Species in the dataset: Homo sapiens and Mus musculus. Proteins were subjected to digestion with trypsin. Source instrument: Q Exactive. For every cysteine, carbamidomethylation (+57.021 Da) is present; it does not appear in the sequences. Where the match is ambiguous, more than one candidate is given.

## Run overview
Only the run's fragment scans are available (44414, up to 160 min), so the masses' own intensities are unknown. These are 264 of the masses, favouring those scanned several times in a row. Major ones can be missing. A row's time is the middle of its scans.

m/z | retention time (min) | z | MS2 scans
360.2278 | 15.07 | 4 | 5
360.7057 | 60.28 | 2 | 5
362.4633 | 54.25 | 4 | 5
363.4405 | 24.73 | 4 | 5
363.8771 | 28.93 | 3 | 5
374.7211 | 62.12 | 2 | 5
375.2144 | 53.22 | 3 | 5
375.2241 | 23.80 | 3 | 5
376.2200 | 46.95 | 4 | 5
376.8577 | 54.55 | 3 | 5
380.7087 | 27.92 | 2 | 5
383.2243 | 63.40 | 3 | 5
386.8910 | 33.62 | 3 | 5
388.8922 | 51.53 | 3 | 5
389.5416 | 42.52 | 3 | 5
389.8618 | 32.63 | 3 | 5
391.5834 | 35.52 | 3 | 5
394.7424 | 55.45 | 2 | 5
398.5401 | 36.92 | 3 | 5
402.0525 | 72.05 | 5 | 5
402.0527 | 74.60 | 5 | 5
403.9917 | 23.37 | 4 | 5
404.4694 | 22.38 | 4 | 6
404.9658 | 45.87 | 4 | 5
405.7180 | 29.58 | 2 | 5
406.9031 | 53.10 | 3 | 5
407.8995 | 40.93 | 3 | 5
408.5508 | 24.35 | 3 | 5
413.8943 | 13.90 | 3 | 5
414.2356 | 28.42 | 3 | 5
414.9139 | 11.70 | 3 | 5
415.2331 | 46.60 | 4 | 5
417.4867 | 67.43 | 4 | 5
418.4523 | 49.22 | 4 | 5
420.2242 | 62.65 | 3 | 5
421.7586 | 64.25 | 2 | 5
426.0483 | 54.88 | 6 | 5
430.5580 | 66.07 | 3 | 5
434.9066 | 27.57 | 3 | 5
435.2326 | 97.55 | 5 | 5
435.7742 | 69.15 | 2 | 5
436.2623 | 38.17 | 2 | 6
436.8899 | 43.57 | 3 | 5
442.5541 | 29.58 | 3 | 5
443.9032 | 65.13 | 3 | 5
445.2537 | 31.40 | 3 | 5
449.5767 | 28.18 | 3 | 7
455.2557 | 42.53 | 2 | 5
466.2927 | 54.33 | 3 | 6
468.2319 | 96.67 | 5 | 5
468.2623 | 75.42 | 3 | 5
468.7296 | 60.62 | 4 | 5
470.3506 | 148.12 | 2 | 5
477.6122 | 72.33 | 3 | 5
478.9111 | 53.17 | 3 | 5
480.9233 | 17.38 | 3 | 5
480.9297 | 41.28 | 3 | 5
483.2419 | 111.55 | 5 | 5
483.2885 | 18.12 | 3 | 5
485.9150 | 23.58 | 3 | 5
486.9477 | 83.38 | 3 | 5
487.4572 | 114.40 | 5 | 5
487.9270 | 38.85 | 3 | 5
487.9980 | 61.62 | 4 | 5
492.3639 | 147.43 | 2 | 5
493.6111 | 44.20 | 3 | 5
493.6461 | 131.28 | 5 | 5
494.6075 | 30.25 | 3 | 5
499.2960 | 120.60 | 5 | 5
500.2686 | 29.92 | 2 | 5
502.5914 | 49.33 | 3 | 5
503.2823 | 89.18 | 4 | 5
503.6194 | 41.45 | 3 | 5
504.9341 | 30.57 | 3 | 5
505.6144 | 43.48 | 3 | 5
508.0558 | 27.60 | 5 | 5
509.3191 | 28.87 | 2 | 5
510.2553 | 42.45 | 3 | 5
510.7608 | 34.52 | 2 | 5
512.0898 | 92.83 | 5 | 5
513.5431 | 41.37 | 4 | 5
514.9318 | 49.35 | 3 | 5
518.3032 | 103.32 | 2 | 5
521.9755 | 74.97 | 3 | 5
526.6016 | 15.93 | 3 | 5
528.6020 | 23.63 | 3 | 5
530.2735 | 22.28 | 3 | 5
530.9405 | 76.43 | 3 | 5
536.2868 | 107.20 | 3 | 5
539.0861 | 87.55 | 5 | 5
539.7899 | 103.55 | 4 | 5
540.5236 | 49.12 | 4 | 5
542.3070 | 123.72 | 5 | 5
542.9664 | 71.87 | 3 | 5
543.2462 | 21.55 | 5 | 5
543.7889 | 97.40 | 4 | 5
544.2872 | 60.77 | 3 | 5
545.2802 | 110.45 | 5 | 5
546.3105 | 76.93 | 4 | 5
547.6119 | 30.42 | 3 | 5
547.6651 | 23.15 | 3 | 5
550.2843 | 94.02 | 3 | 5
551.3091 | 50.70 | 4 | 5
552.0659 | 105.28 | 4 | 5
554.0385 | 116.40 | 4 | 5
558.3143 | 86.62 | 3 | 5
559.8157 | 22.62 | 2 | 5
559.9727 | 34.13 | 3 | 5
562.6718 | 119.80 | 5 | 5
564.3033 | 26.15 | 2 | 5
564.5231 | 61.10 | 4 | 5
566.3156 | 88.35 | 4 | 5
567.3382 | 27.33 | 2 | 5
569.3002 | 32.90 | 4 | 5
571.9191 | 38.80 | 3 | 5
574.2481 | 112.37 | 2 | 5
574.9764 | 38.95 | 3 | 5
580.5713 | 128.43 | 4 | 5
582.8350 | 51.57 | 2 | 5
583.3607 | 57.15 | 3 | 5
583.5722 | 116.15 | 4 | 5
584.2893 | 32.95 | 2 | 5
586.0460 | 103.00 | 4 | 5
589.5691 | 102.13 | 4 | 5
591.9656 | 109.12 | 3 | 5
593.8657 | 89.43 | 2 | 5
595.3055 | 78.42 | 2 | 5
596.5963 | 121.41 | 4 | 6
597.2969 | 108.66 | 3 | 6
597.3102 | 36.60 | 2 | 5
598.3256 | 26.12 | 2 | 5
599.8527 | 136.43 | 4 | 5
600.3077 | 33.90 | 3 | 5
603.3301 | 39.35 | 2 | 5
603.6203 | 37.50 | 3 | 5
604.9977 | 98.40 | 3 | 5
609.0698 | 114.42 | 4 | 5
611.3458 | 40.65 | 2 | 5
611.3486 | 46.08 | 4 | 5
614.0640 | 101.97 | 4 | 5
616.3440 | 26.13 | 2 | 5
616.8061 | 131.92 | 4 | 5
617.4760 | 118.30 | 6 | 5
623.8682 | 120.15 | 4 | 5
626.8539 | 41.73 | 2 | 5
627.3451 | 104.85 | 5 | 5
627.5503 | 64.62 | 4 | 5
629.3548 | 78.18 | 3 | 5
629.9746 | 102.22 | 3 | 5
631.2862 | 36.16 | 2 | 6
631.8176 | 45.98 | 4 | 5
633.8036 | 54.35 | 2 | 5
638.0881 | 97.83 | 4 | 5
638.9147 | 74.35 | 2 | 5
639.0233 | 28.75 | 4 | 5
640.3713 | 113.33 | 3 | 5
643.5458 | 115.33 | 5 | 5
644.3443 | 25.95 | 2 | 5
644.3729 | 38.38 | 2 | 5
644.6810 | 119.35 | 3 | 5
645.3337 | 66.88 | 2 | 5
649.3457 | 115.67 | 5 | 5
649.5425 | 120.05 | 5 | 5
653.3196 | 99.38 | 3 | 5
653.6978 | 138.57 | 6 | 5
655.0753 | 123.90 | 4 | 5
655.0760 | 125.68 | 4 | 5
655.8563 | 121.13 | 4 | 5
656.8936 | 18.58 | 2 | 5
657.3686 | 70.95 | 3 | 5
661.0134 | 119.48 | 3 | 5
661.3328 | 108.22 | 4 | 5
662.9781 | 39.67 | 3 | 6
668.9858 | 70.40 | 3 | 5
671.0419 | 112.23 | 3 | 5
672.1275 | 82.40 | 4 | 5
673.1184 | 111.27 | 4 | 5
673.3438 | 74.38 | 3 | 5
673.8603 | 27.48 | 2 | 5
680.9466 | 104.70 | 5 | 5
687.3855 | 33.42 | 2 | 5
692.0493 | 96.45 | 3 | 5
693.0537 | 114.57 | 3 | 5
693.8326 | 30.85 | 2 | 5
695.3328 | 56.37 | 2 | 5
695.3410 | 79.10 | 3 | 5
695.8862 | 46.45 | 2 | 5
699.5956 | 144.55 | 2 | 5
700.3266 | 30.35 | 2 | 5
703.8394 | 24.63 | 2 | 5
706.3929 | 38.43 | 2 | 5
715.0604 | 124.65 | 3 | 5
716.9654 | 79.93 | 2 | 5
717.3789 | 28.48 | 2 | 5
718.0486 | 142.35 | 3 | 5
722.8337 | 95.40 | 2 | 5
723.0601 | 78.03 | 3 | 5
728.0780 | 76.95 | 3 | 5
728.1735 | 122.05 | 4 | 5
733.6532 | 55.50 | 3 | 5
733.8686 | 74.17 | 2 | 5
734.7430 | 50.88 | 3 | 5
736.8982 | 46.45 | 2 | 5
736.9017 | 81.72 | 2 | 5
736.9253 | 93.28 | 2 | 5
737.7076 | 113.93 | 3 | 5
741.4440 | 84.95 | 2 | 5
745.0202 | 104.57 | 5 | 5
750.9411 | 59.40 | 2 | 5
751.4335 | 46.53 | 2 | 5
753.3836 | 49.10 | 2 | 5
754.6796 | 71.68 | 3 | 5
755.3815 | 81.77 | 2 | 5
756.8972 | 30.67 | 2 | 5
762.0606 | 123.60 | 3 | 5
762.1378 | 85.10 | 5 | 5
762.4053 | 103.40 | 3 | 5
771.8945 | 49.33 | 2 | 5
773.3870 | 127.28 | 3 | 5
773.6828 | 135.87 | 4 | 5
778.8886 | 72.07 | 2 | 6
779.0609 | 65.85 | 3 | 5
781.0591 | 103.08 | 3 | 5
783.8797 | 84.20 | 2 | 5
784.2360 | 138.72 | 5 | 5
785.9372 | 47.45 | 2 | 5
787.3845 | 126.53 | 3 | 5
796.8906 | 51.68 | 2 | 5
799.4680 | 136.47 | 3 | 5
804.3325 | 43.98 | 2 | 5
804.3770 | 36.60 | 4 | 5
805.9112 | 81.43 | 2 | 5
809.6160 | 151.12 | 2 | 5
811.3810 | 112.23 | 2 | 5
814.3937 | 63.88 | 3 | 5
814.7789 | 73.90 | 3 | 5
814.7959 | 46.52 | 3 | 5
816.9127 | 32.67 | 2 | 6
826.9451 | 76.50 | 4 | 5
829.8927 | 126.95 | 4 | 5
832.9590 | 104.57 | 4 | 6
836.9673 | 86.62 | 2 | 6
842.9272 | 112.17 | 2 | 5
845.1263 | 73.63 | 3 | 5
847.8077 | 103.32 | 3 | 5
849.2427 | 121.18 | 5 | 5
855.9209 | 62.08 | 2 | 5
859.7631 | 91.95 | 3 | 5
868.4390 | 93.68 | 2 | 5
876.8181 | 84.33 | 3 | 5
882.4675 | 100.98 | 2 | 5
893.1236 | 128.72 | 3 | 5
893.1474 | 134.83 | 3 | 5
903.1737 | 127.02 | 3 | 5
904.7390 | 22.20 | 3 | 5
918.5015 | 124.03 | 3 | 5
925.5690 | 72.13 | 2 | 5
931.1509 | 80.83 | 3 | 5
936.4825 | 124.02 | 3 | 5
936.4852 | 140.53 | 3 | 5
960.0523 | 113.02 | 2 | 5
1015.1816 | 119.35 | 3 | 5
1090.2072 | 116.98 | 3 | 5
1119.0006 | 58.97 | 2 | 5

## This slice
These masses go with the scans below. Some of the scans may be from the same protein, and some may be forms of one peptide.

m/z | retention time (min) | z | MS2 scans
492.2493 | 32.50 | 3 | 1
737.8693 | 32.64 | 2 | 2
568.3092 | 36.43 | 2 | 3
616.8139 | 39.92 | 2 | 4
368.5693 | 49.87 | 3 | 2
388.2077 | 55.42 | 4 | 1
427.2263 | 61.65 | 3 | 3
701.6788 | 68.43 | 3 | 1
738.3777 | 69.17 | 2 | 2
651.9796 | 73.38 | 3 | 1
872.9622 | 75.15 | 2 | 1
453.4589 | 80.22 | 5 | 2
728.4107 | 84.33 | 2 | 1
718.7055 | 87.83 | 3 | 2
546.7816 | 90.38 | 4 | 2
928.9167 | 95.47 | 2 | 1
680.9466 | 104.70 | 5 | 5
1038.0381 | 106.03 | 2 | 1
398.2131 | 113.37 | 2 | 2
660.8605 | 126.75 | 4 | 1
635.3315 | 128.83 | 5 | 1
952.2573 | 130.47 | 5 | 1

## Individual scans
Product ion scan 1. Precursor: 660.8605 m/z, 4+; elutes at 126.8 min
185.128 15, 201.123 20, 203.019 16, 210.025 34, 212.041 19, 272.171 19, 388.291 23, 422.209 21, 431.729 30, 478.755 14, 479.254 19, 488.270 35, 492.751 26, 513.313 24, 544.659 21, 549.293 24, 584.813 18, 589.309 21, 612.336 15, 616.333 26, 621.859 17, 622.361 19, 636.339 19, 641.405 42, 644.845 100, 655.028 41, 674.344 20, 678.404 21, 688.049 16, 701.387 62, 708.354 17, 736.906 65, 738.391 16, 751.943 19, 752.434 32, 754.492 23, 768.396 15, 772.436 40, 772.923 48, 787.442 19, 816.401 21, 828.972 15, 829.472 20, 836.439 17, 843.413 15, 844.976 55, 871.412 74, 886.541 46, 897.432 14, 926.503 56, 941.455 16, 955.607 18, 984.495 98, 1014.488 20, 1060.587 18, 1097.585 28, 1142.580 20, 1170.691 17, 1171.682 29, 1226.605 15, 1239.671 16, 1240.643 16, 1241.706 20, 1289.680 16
Interpreted peaks: 388.291: y3 | 886.541: y8 | 616.333: y12^2 | 644.845: y13^2 | 701.387: y14^2 | 736.906: y15^2 | 828.972: y17^2 | 708.354: b6 | 871.412: b7 | 984.495: b8 | 492.751: b8^2 | 1097.585: b9 | 549.293: b9^2 | 584.813: b10^2 | 636.339: y13-17^2 | 843.413: a7 | 185.128: int(LA) | 612.336: int(PSAKDI) | 829.472: y17^2+i
What it could be:
1. MRYVASYLLAALGGNSSPSAKDIKK | 90%
Source protein: Large ribosomal subunit protein P2 (RPLP2, P05387)
Probable second peptide in the scan: KYDAFLASESLIKQIPR, charge 3, m/z 660.37; its peaks: 272.171: y2 | 513.313: y4 | 641.405: y5 | 754.492: y6 | 1170.691: y10

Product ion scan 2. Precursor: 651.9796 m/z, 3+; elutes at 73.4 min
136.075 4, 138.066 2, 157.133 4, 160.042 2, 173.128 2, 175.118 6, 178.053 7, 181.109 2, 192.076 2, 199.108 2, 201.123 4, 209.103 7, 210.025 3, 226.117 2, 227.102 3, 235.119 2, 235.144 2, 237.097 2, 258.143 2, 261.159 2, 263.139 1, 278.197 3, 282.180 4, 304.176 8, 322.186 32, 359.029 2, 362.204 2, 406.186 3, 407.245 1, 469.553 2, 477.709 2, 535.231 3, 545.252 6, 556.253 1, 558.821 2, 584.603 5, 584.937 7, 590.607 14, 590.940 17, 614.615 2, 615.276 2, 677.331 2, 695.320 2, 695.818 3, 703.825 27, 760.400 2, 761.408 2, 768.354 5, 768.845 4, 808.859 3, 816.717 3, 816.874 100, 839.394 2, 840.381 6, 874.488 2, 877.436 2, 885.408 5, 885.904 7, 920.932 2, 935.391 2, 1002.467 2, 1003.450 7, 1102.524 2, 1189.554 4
Interpreted peaks: 175.118: y1 | 406.186: y3 | 535.231: y4 | 935.391: y8 | 703.825: y12^2 | 768.354: y13^2 | 816.874: y14^2 | 885.408: y15^2 | 590.607: y15^3 | 920.932: y16^2 | 322.186: b3 | 695.320: y12-17^2 | 304.176: b3-18 | 157.133: a2 | 181.109: int(AH-28) | 199.108: int(PE-28) | 209.103: int(AH) | 227.102: int(PE) | 235.119: int(HP) | 590.940: y15^3+i | 695.818: y12-17^2+i | 885.904: y15^2+i
What it could be:
1. IAHPEPAFREAAEEACR | 99%
Source protein: Mitochondrial intermediate peptidase (MIPEP, Q99797)

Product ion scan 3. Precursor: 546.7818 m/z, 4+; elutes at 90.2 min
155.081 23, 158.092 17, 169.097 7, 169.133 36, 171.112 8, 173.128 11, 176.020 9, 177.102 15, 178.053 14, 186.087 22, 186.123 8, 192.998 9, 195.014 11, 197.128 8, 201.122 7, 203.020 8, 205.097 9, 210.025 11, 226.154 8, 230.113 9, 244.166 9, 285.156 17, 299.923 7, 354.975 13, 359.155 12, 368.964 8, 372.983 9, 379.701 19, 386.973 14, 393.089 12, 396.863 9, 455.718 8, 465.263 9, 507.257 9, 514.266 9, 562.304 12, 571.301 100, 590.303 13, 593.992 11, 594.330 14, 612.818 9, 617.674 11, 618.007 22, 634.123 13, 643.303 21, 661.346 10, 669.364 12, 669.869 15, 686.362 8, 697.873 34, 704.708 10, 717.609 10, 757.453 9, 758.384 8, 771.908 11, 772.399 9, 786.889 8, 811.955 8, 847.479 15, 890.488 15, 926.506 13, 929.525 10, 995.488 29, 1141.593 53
Interpreted peaks: 929.525: y7 | 465.263: y7^2 | 1141.593: y9 | 571.301: y9^2 | 669.364: y11^2 | 697.873: y12^2 | 186.087: b2 | 285.156: b3 | 514.266: b5 | 643.303: b6 | 562.304: y9-18^2 | 158.092: a2 | 359.155: int(TQE) | 669.869: y11^2+i
What it could be:
1. NAVTQEFGPVPDTARYYKK | 90%
Source protein: Aconitate hydratase, mitochondrial (ACO2, Q99798)

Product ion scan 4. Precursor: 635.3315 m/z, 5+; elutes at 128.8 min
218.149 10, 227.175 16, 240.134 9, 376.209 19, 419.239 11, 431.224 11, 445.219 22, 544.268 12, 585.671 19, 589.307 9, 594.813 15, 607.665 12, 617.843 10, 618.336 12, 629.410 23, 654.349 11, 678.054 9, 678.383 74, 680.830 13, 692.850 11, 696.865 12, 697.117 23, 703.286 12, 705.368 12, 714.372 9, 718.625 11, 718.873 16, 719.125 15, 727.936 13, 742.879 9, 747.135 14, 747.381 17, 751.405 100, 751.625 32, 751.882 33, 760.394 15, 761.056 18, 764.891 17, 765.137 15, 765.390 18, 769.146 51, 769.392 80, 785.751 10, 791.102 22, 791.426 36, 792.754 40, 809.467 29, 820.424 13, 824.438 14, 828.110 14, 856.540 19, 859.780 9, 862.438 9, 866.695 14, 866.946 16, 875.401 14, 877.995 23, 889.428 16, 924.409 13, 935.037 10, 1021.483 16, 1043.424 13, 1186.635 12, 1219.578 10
Interpreted peaks: 629.410: y5 | 856.540: y7 | 727.936: y12^2 | 809.467: y13^2 | 877.995: y14^2 | 585.671: y14^3 | 791.102: y19^3 | 1021.483: b17-18^2
What it could be:
1. VAMSHFEPNEYIHYDLLEKNINIVRK | 60%
2. anything else | 40%
Source protein: Aconitate hydratase, mitochondrial (ACO2, Q99798), if the peptide is right

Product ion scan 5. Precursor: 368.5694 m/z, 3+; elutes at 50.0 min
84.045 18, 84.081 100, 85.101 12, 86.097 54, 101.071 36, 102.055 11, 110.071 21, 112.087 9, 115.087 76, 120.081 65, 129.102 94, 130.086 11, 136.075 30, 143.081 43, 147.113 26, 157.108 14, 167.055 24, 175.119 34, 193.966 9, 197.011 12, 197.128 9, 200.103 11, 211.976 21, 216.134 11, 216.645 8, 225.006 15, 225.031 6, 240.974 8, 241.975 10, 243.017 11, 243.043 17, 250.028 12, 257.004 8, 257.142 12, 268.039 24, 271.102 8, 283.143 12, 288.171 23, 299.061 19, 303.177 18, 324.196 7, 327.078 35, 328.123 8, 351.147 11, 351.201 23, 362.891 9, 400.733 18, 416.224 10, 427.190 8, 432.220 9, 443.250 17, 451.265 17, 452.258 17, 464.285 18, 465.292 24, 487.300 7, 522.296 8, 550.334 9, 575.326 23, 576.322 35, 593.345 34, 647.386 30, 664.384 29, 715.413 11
Interpreted peaks: 175.119: y1 | 451.265: y3 | 550.334: y4 | 647.386: y5 | 324.196: y5^2 | 465.292: b8^2 | 157.108: y1-18 | 362.891: p-17^3 | 84.081: imm(K-17) | 86.097: imm(L/I) | 112.087: imm(R-17) | 136.075: imm(Y)
What it could be:
1. KLSKPVYLR | 95%
Source protein: LYR motif-containing protein 1 (LYRM1, O43325)

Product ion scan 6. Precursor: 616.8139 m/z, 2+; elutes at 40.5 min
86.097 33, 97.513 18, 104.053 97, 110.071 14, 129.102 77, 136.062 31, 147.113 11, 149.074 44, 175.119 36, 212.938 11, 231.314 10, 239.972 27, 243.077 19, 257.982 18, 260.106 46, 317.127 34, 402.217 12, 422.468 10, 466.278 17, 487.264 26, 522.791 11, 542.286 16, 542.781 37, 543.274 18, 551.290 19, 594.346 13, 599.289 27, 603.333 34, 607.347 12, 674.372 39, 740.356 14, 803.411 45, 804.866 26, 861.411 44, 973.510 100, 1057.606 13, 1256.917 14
Interpreted peaks: 175.119: y1 | 466.278: y3 | 603.333: y4 | 674.372: y5 | 803.411: y6 | 402.217: y6^2 | 973.510: y8 | 487.264: y8^2 | 551.290: y9^2 | 260.106: b2 | 317.127: b3 | 542.286: y9-18^2 | 542.781: y9-17^2 | 243.077: b2-17 | 86.097: imm(L/I) | 104.053: imm(M) | 110.071: imm(H)
What it could be:
1. MQGLEAHKYR | 99%
Source protein: Tricarboxylate transport protein, mitochondrial (SLC25A1, P53007)

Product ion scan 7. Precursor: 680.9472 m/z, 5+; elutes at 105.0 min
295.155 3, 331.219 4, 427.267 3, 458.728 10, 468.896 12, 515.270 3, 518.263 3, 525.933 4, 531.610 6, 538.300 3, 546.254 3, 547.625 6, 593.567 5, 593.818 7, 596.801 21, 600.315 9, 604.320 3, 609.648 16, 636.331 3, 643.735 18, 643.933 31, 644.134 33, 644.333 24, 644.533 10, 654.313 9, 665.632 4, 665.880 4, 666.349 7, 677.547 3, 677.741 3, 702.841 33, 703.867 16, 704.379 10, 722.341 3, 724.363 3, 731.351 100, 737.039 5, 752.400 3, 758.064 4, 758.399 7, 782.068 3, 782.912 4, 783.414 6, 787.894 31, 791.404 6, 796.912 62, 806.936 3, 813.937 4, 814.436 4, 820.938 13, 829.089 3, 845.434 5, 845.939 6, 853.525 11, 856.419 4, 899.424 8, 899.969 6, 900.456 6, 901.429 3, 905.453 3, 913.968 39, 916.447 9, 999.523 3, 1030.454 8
Interpreted peaks: 331.219: y2 | 295.155: y4^2 | 916.447: y7 | 458.728: y7^2 | 515.270: y8^2 | 596.801: y9^2 | 654.313: y10^2 | 702.841: y11^2 | 468.896: y11^3 | 731.351: y12^2 | 787.894: y13^2 | 856.419: y14^2 | 758.064: y19^3 | 643.735: y27^5 | 1030.454: b9 | 796.912: b14^2 | 531.610: b14^3 | 845.434: b15^2 | 913.968: b16^2 | 609.648: b16^3 | 666.349: b18^3 | 737.039: b20^3 | 791.404: b21^3 | 829.089: b22^3 | 899.424: y7-17 | 722.341: y12-18^2 | 905.453: b16-17^2 | 677.547: p-17^5 | 643.933: y27^5+i | 644.134: y27^5+2i | 644.333: y27^5+3i | 758.399: y19^3+i | 845.939: b15^2+i
What it could be:
1. ADFREPNAEVPRPIPHIGPDYIPTEEERR | 99%
Source protein: OCIA domain-containing protein 1 (OCIAD1, Q9NX40)

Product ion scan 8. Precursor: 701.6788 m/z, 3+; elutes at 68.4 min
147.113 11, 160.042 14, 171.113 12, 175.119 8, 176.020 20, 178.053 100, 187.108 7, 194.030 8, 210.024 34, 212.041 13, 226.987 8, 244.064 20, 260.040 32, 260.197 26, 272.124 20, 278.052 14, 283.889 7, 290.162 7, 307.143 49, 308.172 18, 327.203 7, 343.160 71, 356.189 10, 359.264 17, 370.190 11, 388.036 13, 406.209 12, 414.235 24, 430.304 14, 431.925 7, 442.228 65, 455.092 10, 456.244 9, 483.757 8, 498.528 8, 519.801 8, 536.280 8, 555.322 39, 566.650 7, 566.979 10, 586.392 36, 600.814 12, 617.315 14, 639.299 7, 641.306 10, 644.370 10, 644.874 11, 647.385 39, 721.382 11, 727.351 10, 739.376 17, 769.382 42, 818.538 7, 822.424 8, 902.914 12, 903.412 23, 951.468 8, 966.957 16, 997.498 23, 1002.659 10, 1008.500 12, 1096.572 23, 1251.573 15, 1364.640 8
Interpreted peaks: 147.113: y1 | 307.143: y2 | 406.209: y3 | 721.382: y6 | 822.424: y7 | 951.468: y8 | 1008.500: y9 | 1251.573: y11 | 1364.640: y12 | 902.914: y16^2 | 966.957: y17^2 | 171.113: b2 | 739.376: b7 | 370.190: b7^2 | 483.757: b9^2 | 641.306: b12^2 | 727.351: b14^2 | 456.244: b5-17 | 903.412: y16^2+i
What it could be:
1. AVKSSEHINEGETAMLVCK | 99%
Source protein: Basigin (BSG, P35613)

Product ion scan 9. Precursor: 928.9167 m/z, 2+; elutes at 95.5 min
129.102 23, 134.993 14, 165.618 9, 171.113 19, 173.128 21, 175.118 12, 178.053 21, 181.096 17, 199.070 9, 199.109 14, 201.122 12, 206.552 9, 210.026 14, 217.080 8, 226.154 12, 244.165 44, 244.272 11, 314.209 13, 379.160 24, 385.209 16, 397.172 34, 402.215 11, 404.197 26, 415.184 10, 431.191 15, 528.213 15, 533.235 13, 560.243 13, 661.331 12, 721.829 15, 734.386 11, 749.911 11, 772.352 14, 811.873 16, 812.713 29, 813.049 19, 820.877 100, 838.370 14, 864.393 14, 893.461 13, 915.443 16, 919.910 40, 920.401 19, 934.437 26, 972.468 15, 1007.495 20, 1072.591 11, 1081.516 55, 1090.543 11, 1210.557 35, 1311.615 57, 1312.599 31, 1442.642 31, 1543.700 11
Interpreted peaks: 244.165: y2 | 404.197: y3 | 533.235: y4 | 661.331: y5 | 934.437: y7 | 1081.516: y8 | 1210.557: y9 | 1311.615: y10 | 1442.642: y11 | 721.829: y11^2 | 1543.700: y12 | 772.352: y12^2 | 820.877: y13^2 | 864.393: y14^2 | 217.080: b2 | 415.184: b4 | 129.102: y1-18 | 226.154: y2-18 | 811.873: y13-18^2 | 199.070: b2-18 | 397.172: b4-18 | 528.213: b5-18 | 919.910: p-18^2 | 920.401: p-17^2 | 171.113: int(PT-28) | 181.096: int(PT-18) | 199.109: int(PT) | 402.215: int(LCK)
What it could be:
1. ESPTMTEFLCKECPK | 99%
Source protein: 1-acyl-sn-glycerol-3-phosphate acyltransferase epsilon (AGPAT5, Q9NUQ2)

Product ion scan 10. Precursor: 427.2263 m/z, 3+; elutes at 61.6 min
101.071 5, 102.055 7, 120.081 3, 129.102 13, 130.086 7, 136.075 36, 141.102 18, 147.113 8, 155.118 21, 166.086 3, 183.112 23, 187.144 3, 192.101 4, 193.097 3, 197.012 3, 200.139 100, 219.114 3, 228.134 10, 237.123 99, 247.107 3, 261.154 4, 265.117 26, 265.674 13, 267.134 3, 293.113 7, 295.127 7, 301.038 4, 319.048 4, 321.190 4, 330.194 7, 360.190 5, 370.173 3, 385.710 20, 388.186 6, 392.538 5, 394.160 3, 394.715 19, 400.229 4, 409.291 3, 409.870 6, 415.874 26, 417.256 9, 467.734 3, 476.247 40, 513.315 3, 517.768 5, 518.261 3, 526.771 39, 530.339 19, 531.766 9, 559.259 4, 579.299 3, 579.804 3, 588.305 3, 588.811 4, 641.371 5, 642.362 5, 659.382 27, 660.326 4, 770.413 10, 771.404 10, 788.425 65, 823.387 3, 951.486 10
Interpreted peaks: 147.113: y1 | 261.154: y2 | 417.256: y3 | 530.339: y4 | 265.674: y4^2 | 659.382: y5 | 330.194: y5^2 | 788.425: y6 | 394.715: y6^2 | 951.486: y7 | 476.247: y7^2 | 526.771: y8^2 | 228.134: b2 | 129.102: y1-18 | 130.086: y1-17 | 400.229: y3-17 | 513.315: y4-17 | 641.371: y5-18 | 642.362: y5-17 | 321.190: y5-18^2 | 770.413: y6-18 | 771.404: y6-17 | 385.710: y6-18^2 | 467.734: y7-17^2 | 517.768: y8-18^2 | 518.261: y8-17^2 | 200.139: a2 | 237.123: int(TY-28) | 247.107: int(TY-18) | 265.117: int(TY) | 293.113: int(YE) | 394.160: int(TYE) | 102.055: imm(E) | 136.075: imm(Y)
What it could be:
1. NITYEELRNK | 99%
Source protein: OCIA domain-containing protein 1 (OCIAD1, Q9NX40)

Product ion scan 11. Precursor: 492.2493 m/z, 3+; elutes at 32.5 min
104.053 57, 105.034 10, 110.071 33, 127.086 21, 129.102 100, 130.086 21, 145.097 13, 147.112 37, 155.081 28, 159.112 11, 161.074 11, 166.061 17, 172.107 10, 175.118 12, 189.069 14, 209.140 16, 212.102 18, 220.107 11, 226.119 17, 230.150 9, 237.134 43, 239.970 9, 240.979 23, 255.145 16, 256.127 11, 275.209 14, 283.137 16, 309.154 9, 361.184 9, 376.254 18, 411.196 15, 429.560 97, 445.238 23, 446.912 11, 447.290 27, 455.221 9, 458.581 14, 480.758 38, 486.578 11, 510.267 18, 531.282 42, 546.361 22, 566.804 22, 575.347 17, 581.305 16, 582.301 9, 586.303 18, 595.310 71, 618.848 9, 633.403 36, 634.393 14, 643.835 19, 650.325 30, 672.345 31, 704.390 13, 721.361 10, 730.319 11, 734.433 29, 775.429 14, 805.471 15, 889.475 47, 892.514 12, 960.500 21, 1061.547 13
Interpreted peaks: 147.112: y1 | 575.347: y5 | 704.390: y6 | 775.429: y7 | 889.475: y9 | 445.238: y9^2 | 960.500: y10 | 480.758: y10^2 | 1061.547: y11 | 531.282: y11^2 | 566.804: y12^2 | 595.310: y13^2 | 643.835: y14^2 | 429.560: y14^3 | 672.345: y15^2 | 189.069: b2 | 129.102: y1-18 | 130.086: y1-17 | 586.303: y13-18^2 | 161.074: a2 | 486.578: p-17^3 | 212.102: int(GPG) | 226.119: int(PGA) | 283.137: int(GPGA) | 455.221: int(PGATAG) | 104.053: imm(M)
What it could be:
1. MGPGATAGGAEKSNVK | 99%
Source protein: Ras-related protein Rab-1A (RAB1A, P62820)

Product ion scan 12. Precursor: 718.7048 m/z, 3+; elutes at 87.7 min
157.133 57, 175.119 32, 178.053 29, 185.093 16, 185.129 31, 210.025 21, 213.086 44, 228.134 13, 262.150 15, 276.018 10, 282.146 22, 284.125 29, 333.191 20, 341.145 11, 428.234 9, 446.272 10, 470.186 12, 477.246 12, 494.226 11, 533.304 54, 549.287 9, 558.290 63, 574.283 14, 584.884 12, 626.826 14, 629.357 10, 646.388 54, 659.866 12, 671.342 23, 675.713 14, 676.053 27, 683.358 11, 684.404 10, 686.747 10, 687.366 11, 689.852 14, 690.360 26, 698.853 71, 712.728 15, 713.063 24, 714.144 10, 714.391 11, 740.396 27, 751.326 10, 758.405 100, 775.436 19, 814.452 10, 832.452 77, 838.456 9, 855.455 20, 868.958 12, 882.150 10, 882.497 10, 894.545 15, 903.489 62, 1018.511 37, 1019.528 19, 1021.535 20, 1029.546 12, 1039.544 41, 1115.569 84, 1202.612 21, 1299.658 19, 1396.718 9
Interpreted peaks: 175.119: y1 | 262.150: y2 | 333.191: y3 | 446.272: y4 | 533.304: y5 | 646.388: y6 | 775.436: y7 | 832.452: y8 | 903.489: y9 | 1018.511: y10 | 1115.569: y11 | 558.290: y11^2 | 1202.612: y12 | 1299.658: y13 | 1396.718: y14 | 698.853: y14^2 | 185.129: b2 | 629.357: b7 | 758.405: b8 | 855.455: b9 | 428.234: b9^2 | 1039.544: b11 | 814.452: y8-18 | 549.287: y11-18^2 | 689.852: y14-18^2 | 740.396: b8-18 | 1021.535: b11-18 | 157.133: a2 | 185.093: int(PS) | 213.086: int(PD) | 282.146: int(PPS) | 284.125: int(PDA) | 341.145: int(PDAG) | 470.186: int(PDAGE) | 494.226: int(PPSPD)
What it could be:
1. ALGSKATEPPSPDAGELSLASR | 99%
Source protein: ATP-dependent RNA helicase SUPV3L1, mitochondrial (SUPV3L1, Q8IYB8)

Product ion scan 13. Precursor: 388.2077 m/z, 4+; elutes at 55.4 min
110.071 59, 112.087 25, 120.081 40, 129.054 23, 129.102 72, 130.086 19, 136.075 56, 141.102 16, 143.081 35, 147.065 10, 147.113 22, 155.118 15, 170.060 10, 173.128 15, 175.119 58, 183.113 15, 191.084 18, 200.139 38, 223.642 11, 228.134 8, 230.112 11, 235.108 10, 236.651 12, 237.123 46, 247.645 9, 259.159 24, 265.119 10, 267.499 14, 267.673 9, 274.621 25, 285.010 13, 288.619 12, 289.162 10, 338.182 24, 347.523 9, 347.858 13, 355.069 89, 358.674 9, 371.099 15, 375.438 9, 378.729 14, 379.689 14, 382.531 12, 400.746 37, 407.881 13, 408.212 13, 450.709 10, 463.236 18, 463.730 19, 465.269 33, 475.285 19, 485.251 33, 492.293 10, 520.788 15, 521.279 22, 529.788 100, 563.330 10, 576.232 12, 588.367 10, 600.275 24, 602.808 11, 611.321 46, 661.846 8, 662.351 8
Compared with scan 10, the neutral mass is about 270.14 Da heavier. The peaks in common include that scan's b2. Shifted by that mass, divided by the ion's charge: scan 10's y4^2 to 400.746 (y6^2 here), y5^2 to 465.269 (y7^2 here), y6^2 to 529.788 (y8^2 here), y7^2 to 611.321 (y9^2 here), y8^2 to 661.846 (y10^2 here).
Interpreted peaks: 175.119: y1 | 289.162: y2 | 400.746: y6^2 | 267.499: y6^3 | 465.269: y7^2 | 529.788: y8^2 | 611.321: y9^2 | 407.881: y9^3 | 661.846: y10^2 | 228.134: b2 | 520.788: y8-18^2 | 521.279: y8-17^2 | 602.808: y9-17^2 | 200.139: a2 | 112.087: imm(R-17) | 136.075: imm(Y) | 408.212: y9^3+i | 662.351: y10^2+i
What it could be:
1. NITYEELRNKNR | 99%
Source protein: OCIA domain-containing protein 1 (OCIAD1, Q9NX40)

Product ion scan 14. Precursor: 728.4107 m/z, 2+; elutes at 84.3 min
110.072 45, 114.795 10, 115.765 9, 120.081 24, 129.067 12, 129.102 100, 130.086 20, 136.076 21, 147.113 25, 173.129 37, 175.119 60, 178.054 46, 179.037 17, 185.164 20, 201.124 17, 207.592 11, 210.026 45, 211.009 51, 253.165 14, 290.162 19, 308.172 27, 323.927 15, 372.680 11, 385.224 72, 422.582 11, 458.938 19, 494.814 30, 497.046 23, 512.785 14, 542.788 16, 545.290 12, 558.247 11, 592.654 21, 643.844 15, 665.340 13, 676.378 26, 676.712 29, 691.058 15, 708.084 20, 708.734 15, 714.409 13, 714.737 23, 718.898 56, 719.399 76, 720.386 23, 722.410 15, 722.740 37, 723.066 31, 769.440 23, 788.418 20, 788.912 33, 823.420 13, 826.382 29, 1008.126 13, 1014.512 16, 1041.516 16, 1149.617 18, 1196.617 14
Interpreted peaks: no assignments
What it could be: no reliable match

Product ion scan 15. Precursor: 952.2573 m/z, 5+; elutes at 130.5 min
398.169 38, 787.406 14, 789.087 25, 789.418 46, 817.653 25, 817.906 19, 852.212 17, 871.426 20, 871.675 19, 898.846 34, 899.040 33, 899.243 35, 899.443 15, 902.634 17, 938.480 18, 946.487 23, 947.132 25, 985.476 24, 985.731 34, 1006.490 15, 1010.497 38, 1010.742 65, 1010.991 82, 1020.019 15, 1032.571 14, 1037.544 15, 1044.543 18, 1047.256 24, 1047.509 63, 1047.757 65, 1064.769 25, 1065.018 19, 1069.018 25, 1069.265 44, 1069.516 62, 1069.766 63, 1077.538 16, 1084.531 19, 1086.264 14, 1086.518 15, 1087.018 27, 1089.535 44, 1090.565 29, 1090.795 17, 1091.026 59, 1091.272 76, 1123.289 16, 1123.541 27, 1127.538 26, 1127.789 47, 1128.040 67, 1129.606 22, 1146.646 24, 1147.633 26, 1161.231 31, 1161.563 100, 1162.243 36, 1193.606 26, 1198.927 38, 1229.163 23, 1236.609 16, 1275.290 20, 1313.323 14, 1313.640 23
Interpreted peaks: no assignments
What it could be: none found

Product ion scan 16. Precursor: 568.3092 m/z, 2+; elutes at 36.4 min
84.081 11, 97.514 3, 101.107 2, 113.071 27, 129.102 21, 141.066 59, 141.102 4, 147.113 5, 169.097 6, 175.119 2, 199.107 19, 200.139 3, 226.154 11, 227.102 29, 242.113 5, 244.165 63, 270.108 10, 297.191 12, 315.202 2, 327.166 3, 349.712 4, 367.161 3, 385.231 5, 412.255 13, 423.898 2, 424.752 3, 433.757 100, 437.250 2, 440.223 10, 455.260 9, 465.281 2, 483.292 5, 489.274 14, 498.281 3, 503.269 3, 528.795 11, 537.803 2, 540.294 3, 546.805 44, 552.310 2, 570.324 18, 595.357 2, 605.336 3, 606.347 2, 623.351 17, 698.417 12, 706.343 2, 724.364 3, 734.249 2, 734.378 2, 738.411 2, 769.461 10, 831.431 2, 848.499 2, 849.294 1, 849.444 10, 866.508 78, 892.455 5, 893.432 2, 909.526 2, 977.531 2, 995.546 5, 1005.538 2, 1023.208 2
Interpreted peaks: 147.113: y1 | 244.165: y2 | 315.202: y3 | 412.255: y4 | 483.292: y5 | 570.324: y6 | 698.417: y7 | 349.712: y7^2 | 769.461: y8 | 385.231: y8^2 | 866.508: y9 | 433.757: y9^2 | 995.546: y10 | 498.281: y10^2 | 141.066: b1 | 270.108: b2 | 367.161: b3 | 327.166: b6^2 | 724.364: b7 | 892.455: b9 | 129.102: y1-18 | 226.154: y2-18 | 297.191: y3-18 | 552.310: y6-18 | 848.499: y9-18 | 424.752: y9-18^2 | 977.531: y10-18 | 489.274: y10-18^2 | 706.343: b7-18 | 113.071: a1 | 242.113: a2 | 141.102: int(PA-28) | 169.097: int(PA) | 199.107: int(EP-28) | 200.139: int(AK) | 227.102: int(EP) | 455.260: int(PAKSA) | 84.081: imm(K-17) | 101.107: imm(K)
What it could be:
1. (carb)-PEPAKSAPAPK | 85%
2. anything else | 15%
Source protein: Histone H2B type 1-J (H2BC11, P06899) (or a close relative)

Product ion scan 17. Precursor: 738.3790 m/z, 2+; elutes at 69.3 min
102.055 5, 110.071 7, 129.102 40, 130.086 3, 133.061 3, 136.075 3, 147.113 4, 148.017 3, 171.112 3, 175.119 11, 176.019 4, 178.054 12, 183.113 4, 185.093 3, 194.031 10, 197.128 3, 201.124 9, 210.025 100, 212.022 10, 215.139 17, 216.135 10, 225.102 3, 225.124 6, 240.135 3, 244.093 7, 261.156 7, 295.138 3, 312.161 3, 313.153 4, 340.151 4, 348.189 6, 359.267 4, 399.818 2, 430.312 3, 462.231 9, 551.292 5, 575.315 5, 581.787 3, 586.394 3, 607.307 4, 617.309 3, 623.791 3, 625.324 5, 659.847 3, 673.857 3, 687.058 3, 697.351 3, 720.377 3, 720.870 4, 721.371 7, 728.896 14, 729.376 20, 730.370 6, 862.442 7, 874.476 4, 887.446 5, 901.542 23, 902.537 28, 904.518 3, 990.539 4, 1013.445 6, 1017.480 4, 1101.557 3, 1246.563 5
Interpreted peaks: 133.061: y1 | 261.156: y2 | 348.189: y3 | 462.231: y4 | 575.315: y5 | 862.442: y7 | 990.539: y8 | 617.309: y10^2 | 673.857: y11^2 | 551.292: y9-17^2 | 225.124: b2-18 | 340.151: b3-18 | 697.351: b6-18 | 102.055: a1 | 215.139: a2 | 729.376: p-18^2
What it could be:
1. ELDQKTWLNSKN | 99%
Source protein: Protein CEBPZOS (CEBPZOS, A8MTT3)

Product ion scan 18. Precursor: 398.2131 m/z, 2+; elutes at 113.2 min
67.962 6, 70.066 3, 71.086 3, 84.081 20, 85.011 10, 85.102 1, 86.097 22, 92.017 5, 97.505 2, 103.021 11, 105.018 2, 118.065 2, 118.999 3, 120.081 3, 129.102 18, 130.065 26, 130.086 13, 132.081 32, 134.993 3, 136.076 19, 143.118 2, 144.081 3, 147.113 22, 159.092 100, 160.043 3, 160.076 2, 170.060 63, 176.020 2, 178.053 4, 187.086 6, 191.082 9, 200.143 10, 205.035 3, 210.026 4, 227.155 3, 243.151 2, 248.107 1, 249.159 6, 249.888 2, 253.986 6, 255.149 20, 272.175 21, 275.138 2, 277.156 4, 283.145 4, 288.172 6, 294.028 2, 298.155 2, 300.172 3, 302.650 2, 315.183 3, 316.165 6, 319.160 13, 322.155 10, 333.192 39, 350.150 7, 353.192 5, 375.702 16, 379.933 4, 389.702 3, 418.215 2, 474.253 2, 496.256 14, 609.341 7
Interpreted peaks: 147.113: y1 | 496.256: y4 | 300.172: b3 | 129.102: y1-18 | 130.086: y1-17 | 283.145: b3-17 | 353.192: b4-18 | 272.175: a3 | 389.702: p-17^2 | 84.081: imm(K-17) | 120.081: imm(F)
What it could be:
1. KGNAFMK | 70%
2. anything else | 30%
Source protein: Intraflagellar transport protein 172 homolog (IFT172, Q9UG01), if the peptide is right

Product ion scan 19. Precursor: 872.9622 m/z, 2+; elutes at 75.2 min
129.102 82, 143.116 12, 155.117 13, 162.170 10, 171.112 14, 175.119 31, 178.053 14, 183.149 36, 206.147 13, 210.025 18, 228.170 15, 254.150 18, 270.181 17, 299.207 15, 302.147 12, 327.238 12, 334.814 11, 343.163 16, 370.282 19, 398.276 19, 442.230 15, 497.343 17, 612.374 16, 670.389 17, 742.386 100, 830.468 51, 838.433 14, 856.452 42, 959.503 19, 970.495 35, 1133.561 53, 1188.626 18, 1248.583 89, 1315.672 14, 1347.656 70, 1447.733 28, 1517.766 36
Interpreted peaks: 175.119: y1 | 742.386: y7 | 970.495: y9 | 1133.561: y10 | 1248.583: y11 | 1347.656: y12 | 1517.766: y14 | 228.170: b2 | 299.207: b3 | 398.276: b4 | 497.343: b5 | 612.374: b6 | 370.282: a4 | 171.112: int(VA) | 270.181: int(VAV)
What it could be:
1. KVAVVDYVEPSPQGTR | 99%
Source protein: Thioredoxin reductase 2, mitochondrial (TXNRD2, Q9NNW7)

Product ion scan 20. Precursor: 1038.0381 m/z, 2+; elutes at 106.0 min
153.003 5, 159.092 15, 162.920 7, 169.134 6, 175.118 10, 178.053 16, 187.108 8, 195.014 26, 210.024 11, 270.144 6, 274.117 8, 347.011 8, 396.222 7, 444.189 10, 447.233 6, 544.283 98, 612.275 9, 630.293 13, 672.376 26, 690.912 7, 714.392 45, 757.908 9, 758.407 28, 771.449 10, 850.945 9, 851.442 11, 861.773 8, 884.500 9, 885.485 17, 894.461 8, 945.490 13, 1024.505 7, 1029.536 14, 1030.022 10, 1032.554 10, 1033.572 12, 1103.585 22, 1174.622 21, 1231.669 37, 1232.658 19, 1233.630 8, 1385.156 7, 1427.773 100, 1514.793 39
Interpreted peaks: 175.118: y1 | 447.233: y4 | 544.283: y5 | 672.376: y6 | 771.449: y7 | 885.485: y8 | 1032.554: y9 | 1103.585: y10 | 1174.622: y11 | 1231.669: y12 | 1427.773: y14 | 714.392: y14^2 | 1514.793: y15 | 757.908: y15^2 | 850.945: y16^2 | 894.461: y17^2 | 187.108: b2 | 270.144: b3-18 | 630.293: b6-18 | 1029.536: p-17^2 | 274.117: int(SW) | 396.222: int(PVGAA) | 159.092: imm(W) | 851.442: y16^2+i
What it could be:
1. VSTSWSPVGAAFNVKPQGSR | 99%
Source protein: Mitochondrial intermediate peptidase (MIPEP, Q99797)

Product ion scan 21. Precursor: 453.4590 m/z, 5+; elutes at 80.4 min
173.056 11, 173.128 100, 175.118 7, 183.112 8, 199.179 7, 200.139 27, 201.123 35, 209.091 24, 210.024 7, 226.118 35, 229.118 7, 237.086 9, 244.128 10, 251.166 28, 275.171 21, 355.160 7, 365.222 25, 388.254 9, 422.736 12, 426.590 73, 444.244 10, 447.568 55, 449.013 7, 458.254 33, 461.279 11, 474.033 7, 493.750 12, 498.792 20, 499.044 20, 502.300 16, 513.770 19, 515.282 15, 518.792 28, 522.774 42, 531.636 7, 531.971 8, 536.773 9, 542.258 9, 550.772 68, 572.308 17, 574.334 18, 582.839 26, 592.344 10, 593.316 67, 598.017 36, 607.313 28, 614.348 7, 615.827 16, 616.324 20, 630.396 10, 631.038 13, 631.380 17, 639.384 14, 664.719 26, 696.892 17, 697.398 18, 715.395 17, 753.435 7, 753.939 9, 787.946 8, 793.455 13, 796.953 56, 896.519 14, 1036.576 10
Interpreted peaks: 175.118: y1 | 574.334: y16^3 | 896.519: y17^2 | 598.017: y17^3 | 631.038: y18^3 | 664.719: y19^3 | 173.056: b2 | 355.160: b4-18 | 1036.576: b21-17^2 | 244.128: a3
What it could be:
1. DGVTVAVISGEALGIKSKVYTR | 90%
Source protein: Pirin (PIR, O00625)

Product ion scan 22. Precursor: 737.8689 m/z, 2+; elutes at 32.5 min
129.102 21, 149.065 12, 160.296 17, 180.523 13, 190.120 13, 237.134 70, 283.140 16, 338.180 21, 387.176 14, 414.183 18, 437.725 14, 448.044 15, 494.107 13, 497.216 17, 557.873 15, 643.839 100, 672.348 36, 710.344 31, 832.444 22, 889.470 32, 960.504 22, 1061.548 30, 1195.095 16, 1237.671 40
Same neutral mass as scan 11, in a different charge state and at about the same time. Shared peaks include that scan's y9, y10, y11, y14^2 and y15^2.
Interpreted peaks: 832.444: y8 | 889.470: y9 | 960.504: y10 | 1061.548: y11 | 643.839: y14^2 | 672.348: y15^2 | 414.183: b5 | 129.102: y1-18 | 497.216: b6-18 | 283.140: int(GPGA)
What it could be:
1. MGPGATAGGAEKSNVK | 90%
Source protein: Ras-related protein Rab-1A (RAB1A, P62820)

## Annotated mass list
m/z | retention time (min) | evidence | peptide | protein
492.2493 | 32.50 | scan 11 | MGPGATAGGAEKSNVK | RAB1A
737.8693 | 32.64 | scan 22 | MGPGATAGGAEKSNVK | RAB1A
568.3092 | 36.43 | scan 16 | (carb)-PEPAKSAPAPK | H2BC11 (or a close relative)
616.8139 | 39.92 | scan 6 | MQGLEAHKYR | SLC25A1
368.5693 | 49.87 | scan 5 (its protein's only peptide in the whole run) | KLSKPVYLR | LYRM1 (rests on one peptide)
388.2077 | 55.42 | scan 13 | NITYEELRNKNR | OCIAD1
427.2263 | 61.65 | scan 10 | NITYEELRNK | OCIAD1
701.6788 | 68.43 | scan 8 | AVKSSEHINEGETAMLVCK | BSG
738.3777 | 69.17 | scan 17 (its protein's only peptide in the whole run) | ELDQKTWLNSKN | CEBPZOS (rests on one peptide)
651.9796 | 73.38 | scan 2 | IAHPEPAFREAAEEACR | MIPEP
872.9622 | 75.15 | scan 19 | KVAVVDYVEPSPQGTR | TXNRD2
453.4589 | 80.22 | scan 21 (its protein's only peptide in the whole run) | DGVTVAVISGEALGIKSKVYTR | PIR (rests on one peptide)
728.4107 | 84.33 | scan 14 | unlabelled | -
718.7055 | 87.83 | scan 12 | ALGSKATEPPSPDAGELSLASR | SUPV3L1
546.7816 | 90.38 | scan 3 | NAVTQEFGPVPDTARYYKK | ACO2
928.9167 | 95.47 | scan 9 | ESPTMTEFLCKECPK | AGPAT5
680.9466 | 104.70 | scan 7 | ADFREPNAEVPRPIPHIGPDYIPTEEERR | OCIAD1
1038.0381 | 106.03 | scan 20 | VSTSWSPVGAAFNVKPQGSR | MIPEP
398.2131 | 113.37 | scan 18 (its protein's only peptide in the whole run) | KGNAFMK (uncertain) | IFT172, if the peptide is right (rests on one peptide)
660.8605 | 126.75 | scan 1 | MRYVASYLLAALGGNSSPSAKDIKK | RPLP2
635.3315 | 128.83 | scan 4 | VAMSHFEPNEYIHYDLLEKNINIVRK (uncertain) | ACO2, if the peptide is right
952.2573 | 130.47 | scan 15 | unlabelled | -

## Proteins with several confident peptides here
- Scans 2 and 20: 2 peptides of Mitochondrial intermediate peptidase (MIPEP, Q99797). These scans cover residues 36-55 and 127-143 of its 713 residues.
- Scans 7, 10 and 13: 3 peptides of OCIA domain-containing protein 1 (OCIAD1, Q9NX40). These scans cover residues 5-33 and 196-207 of its 245 residues.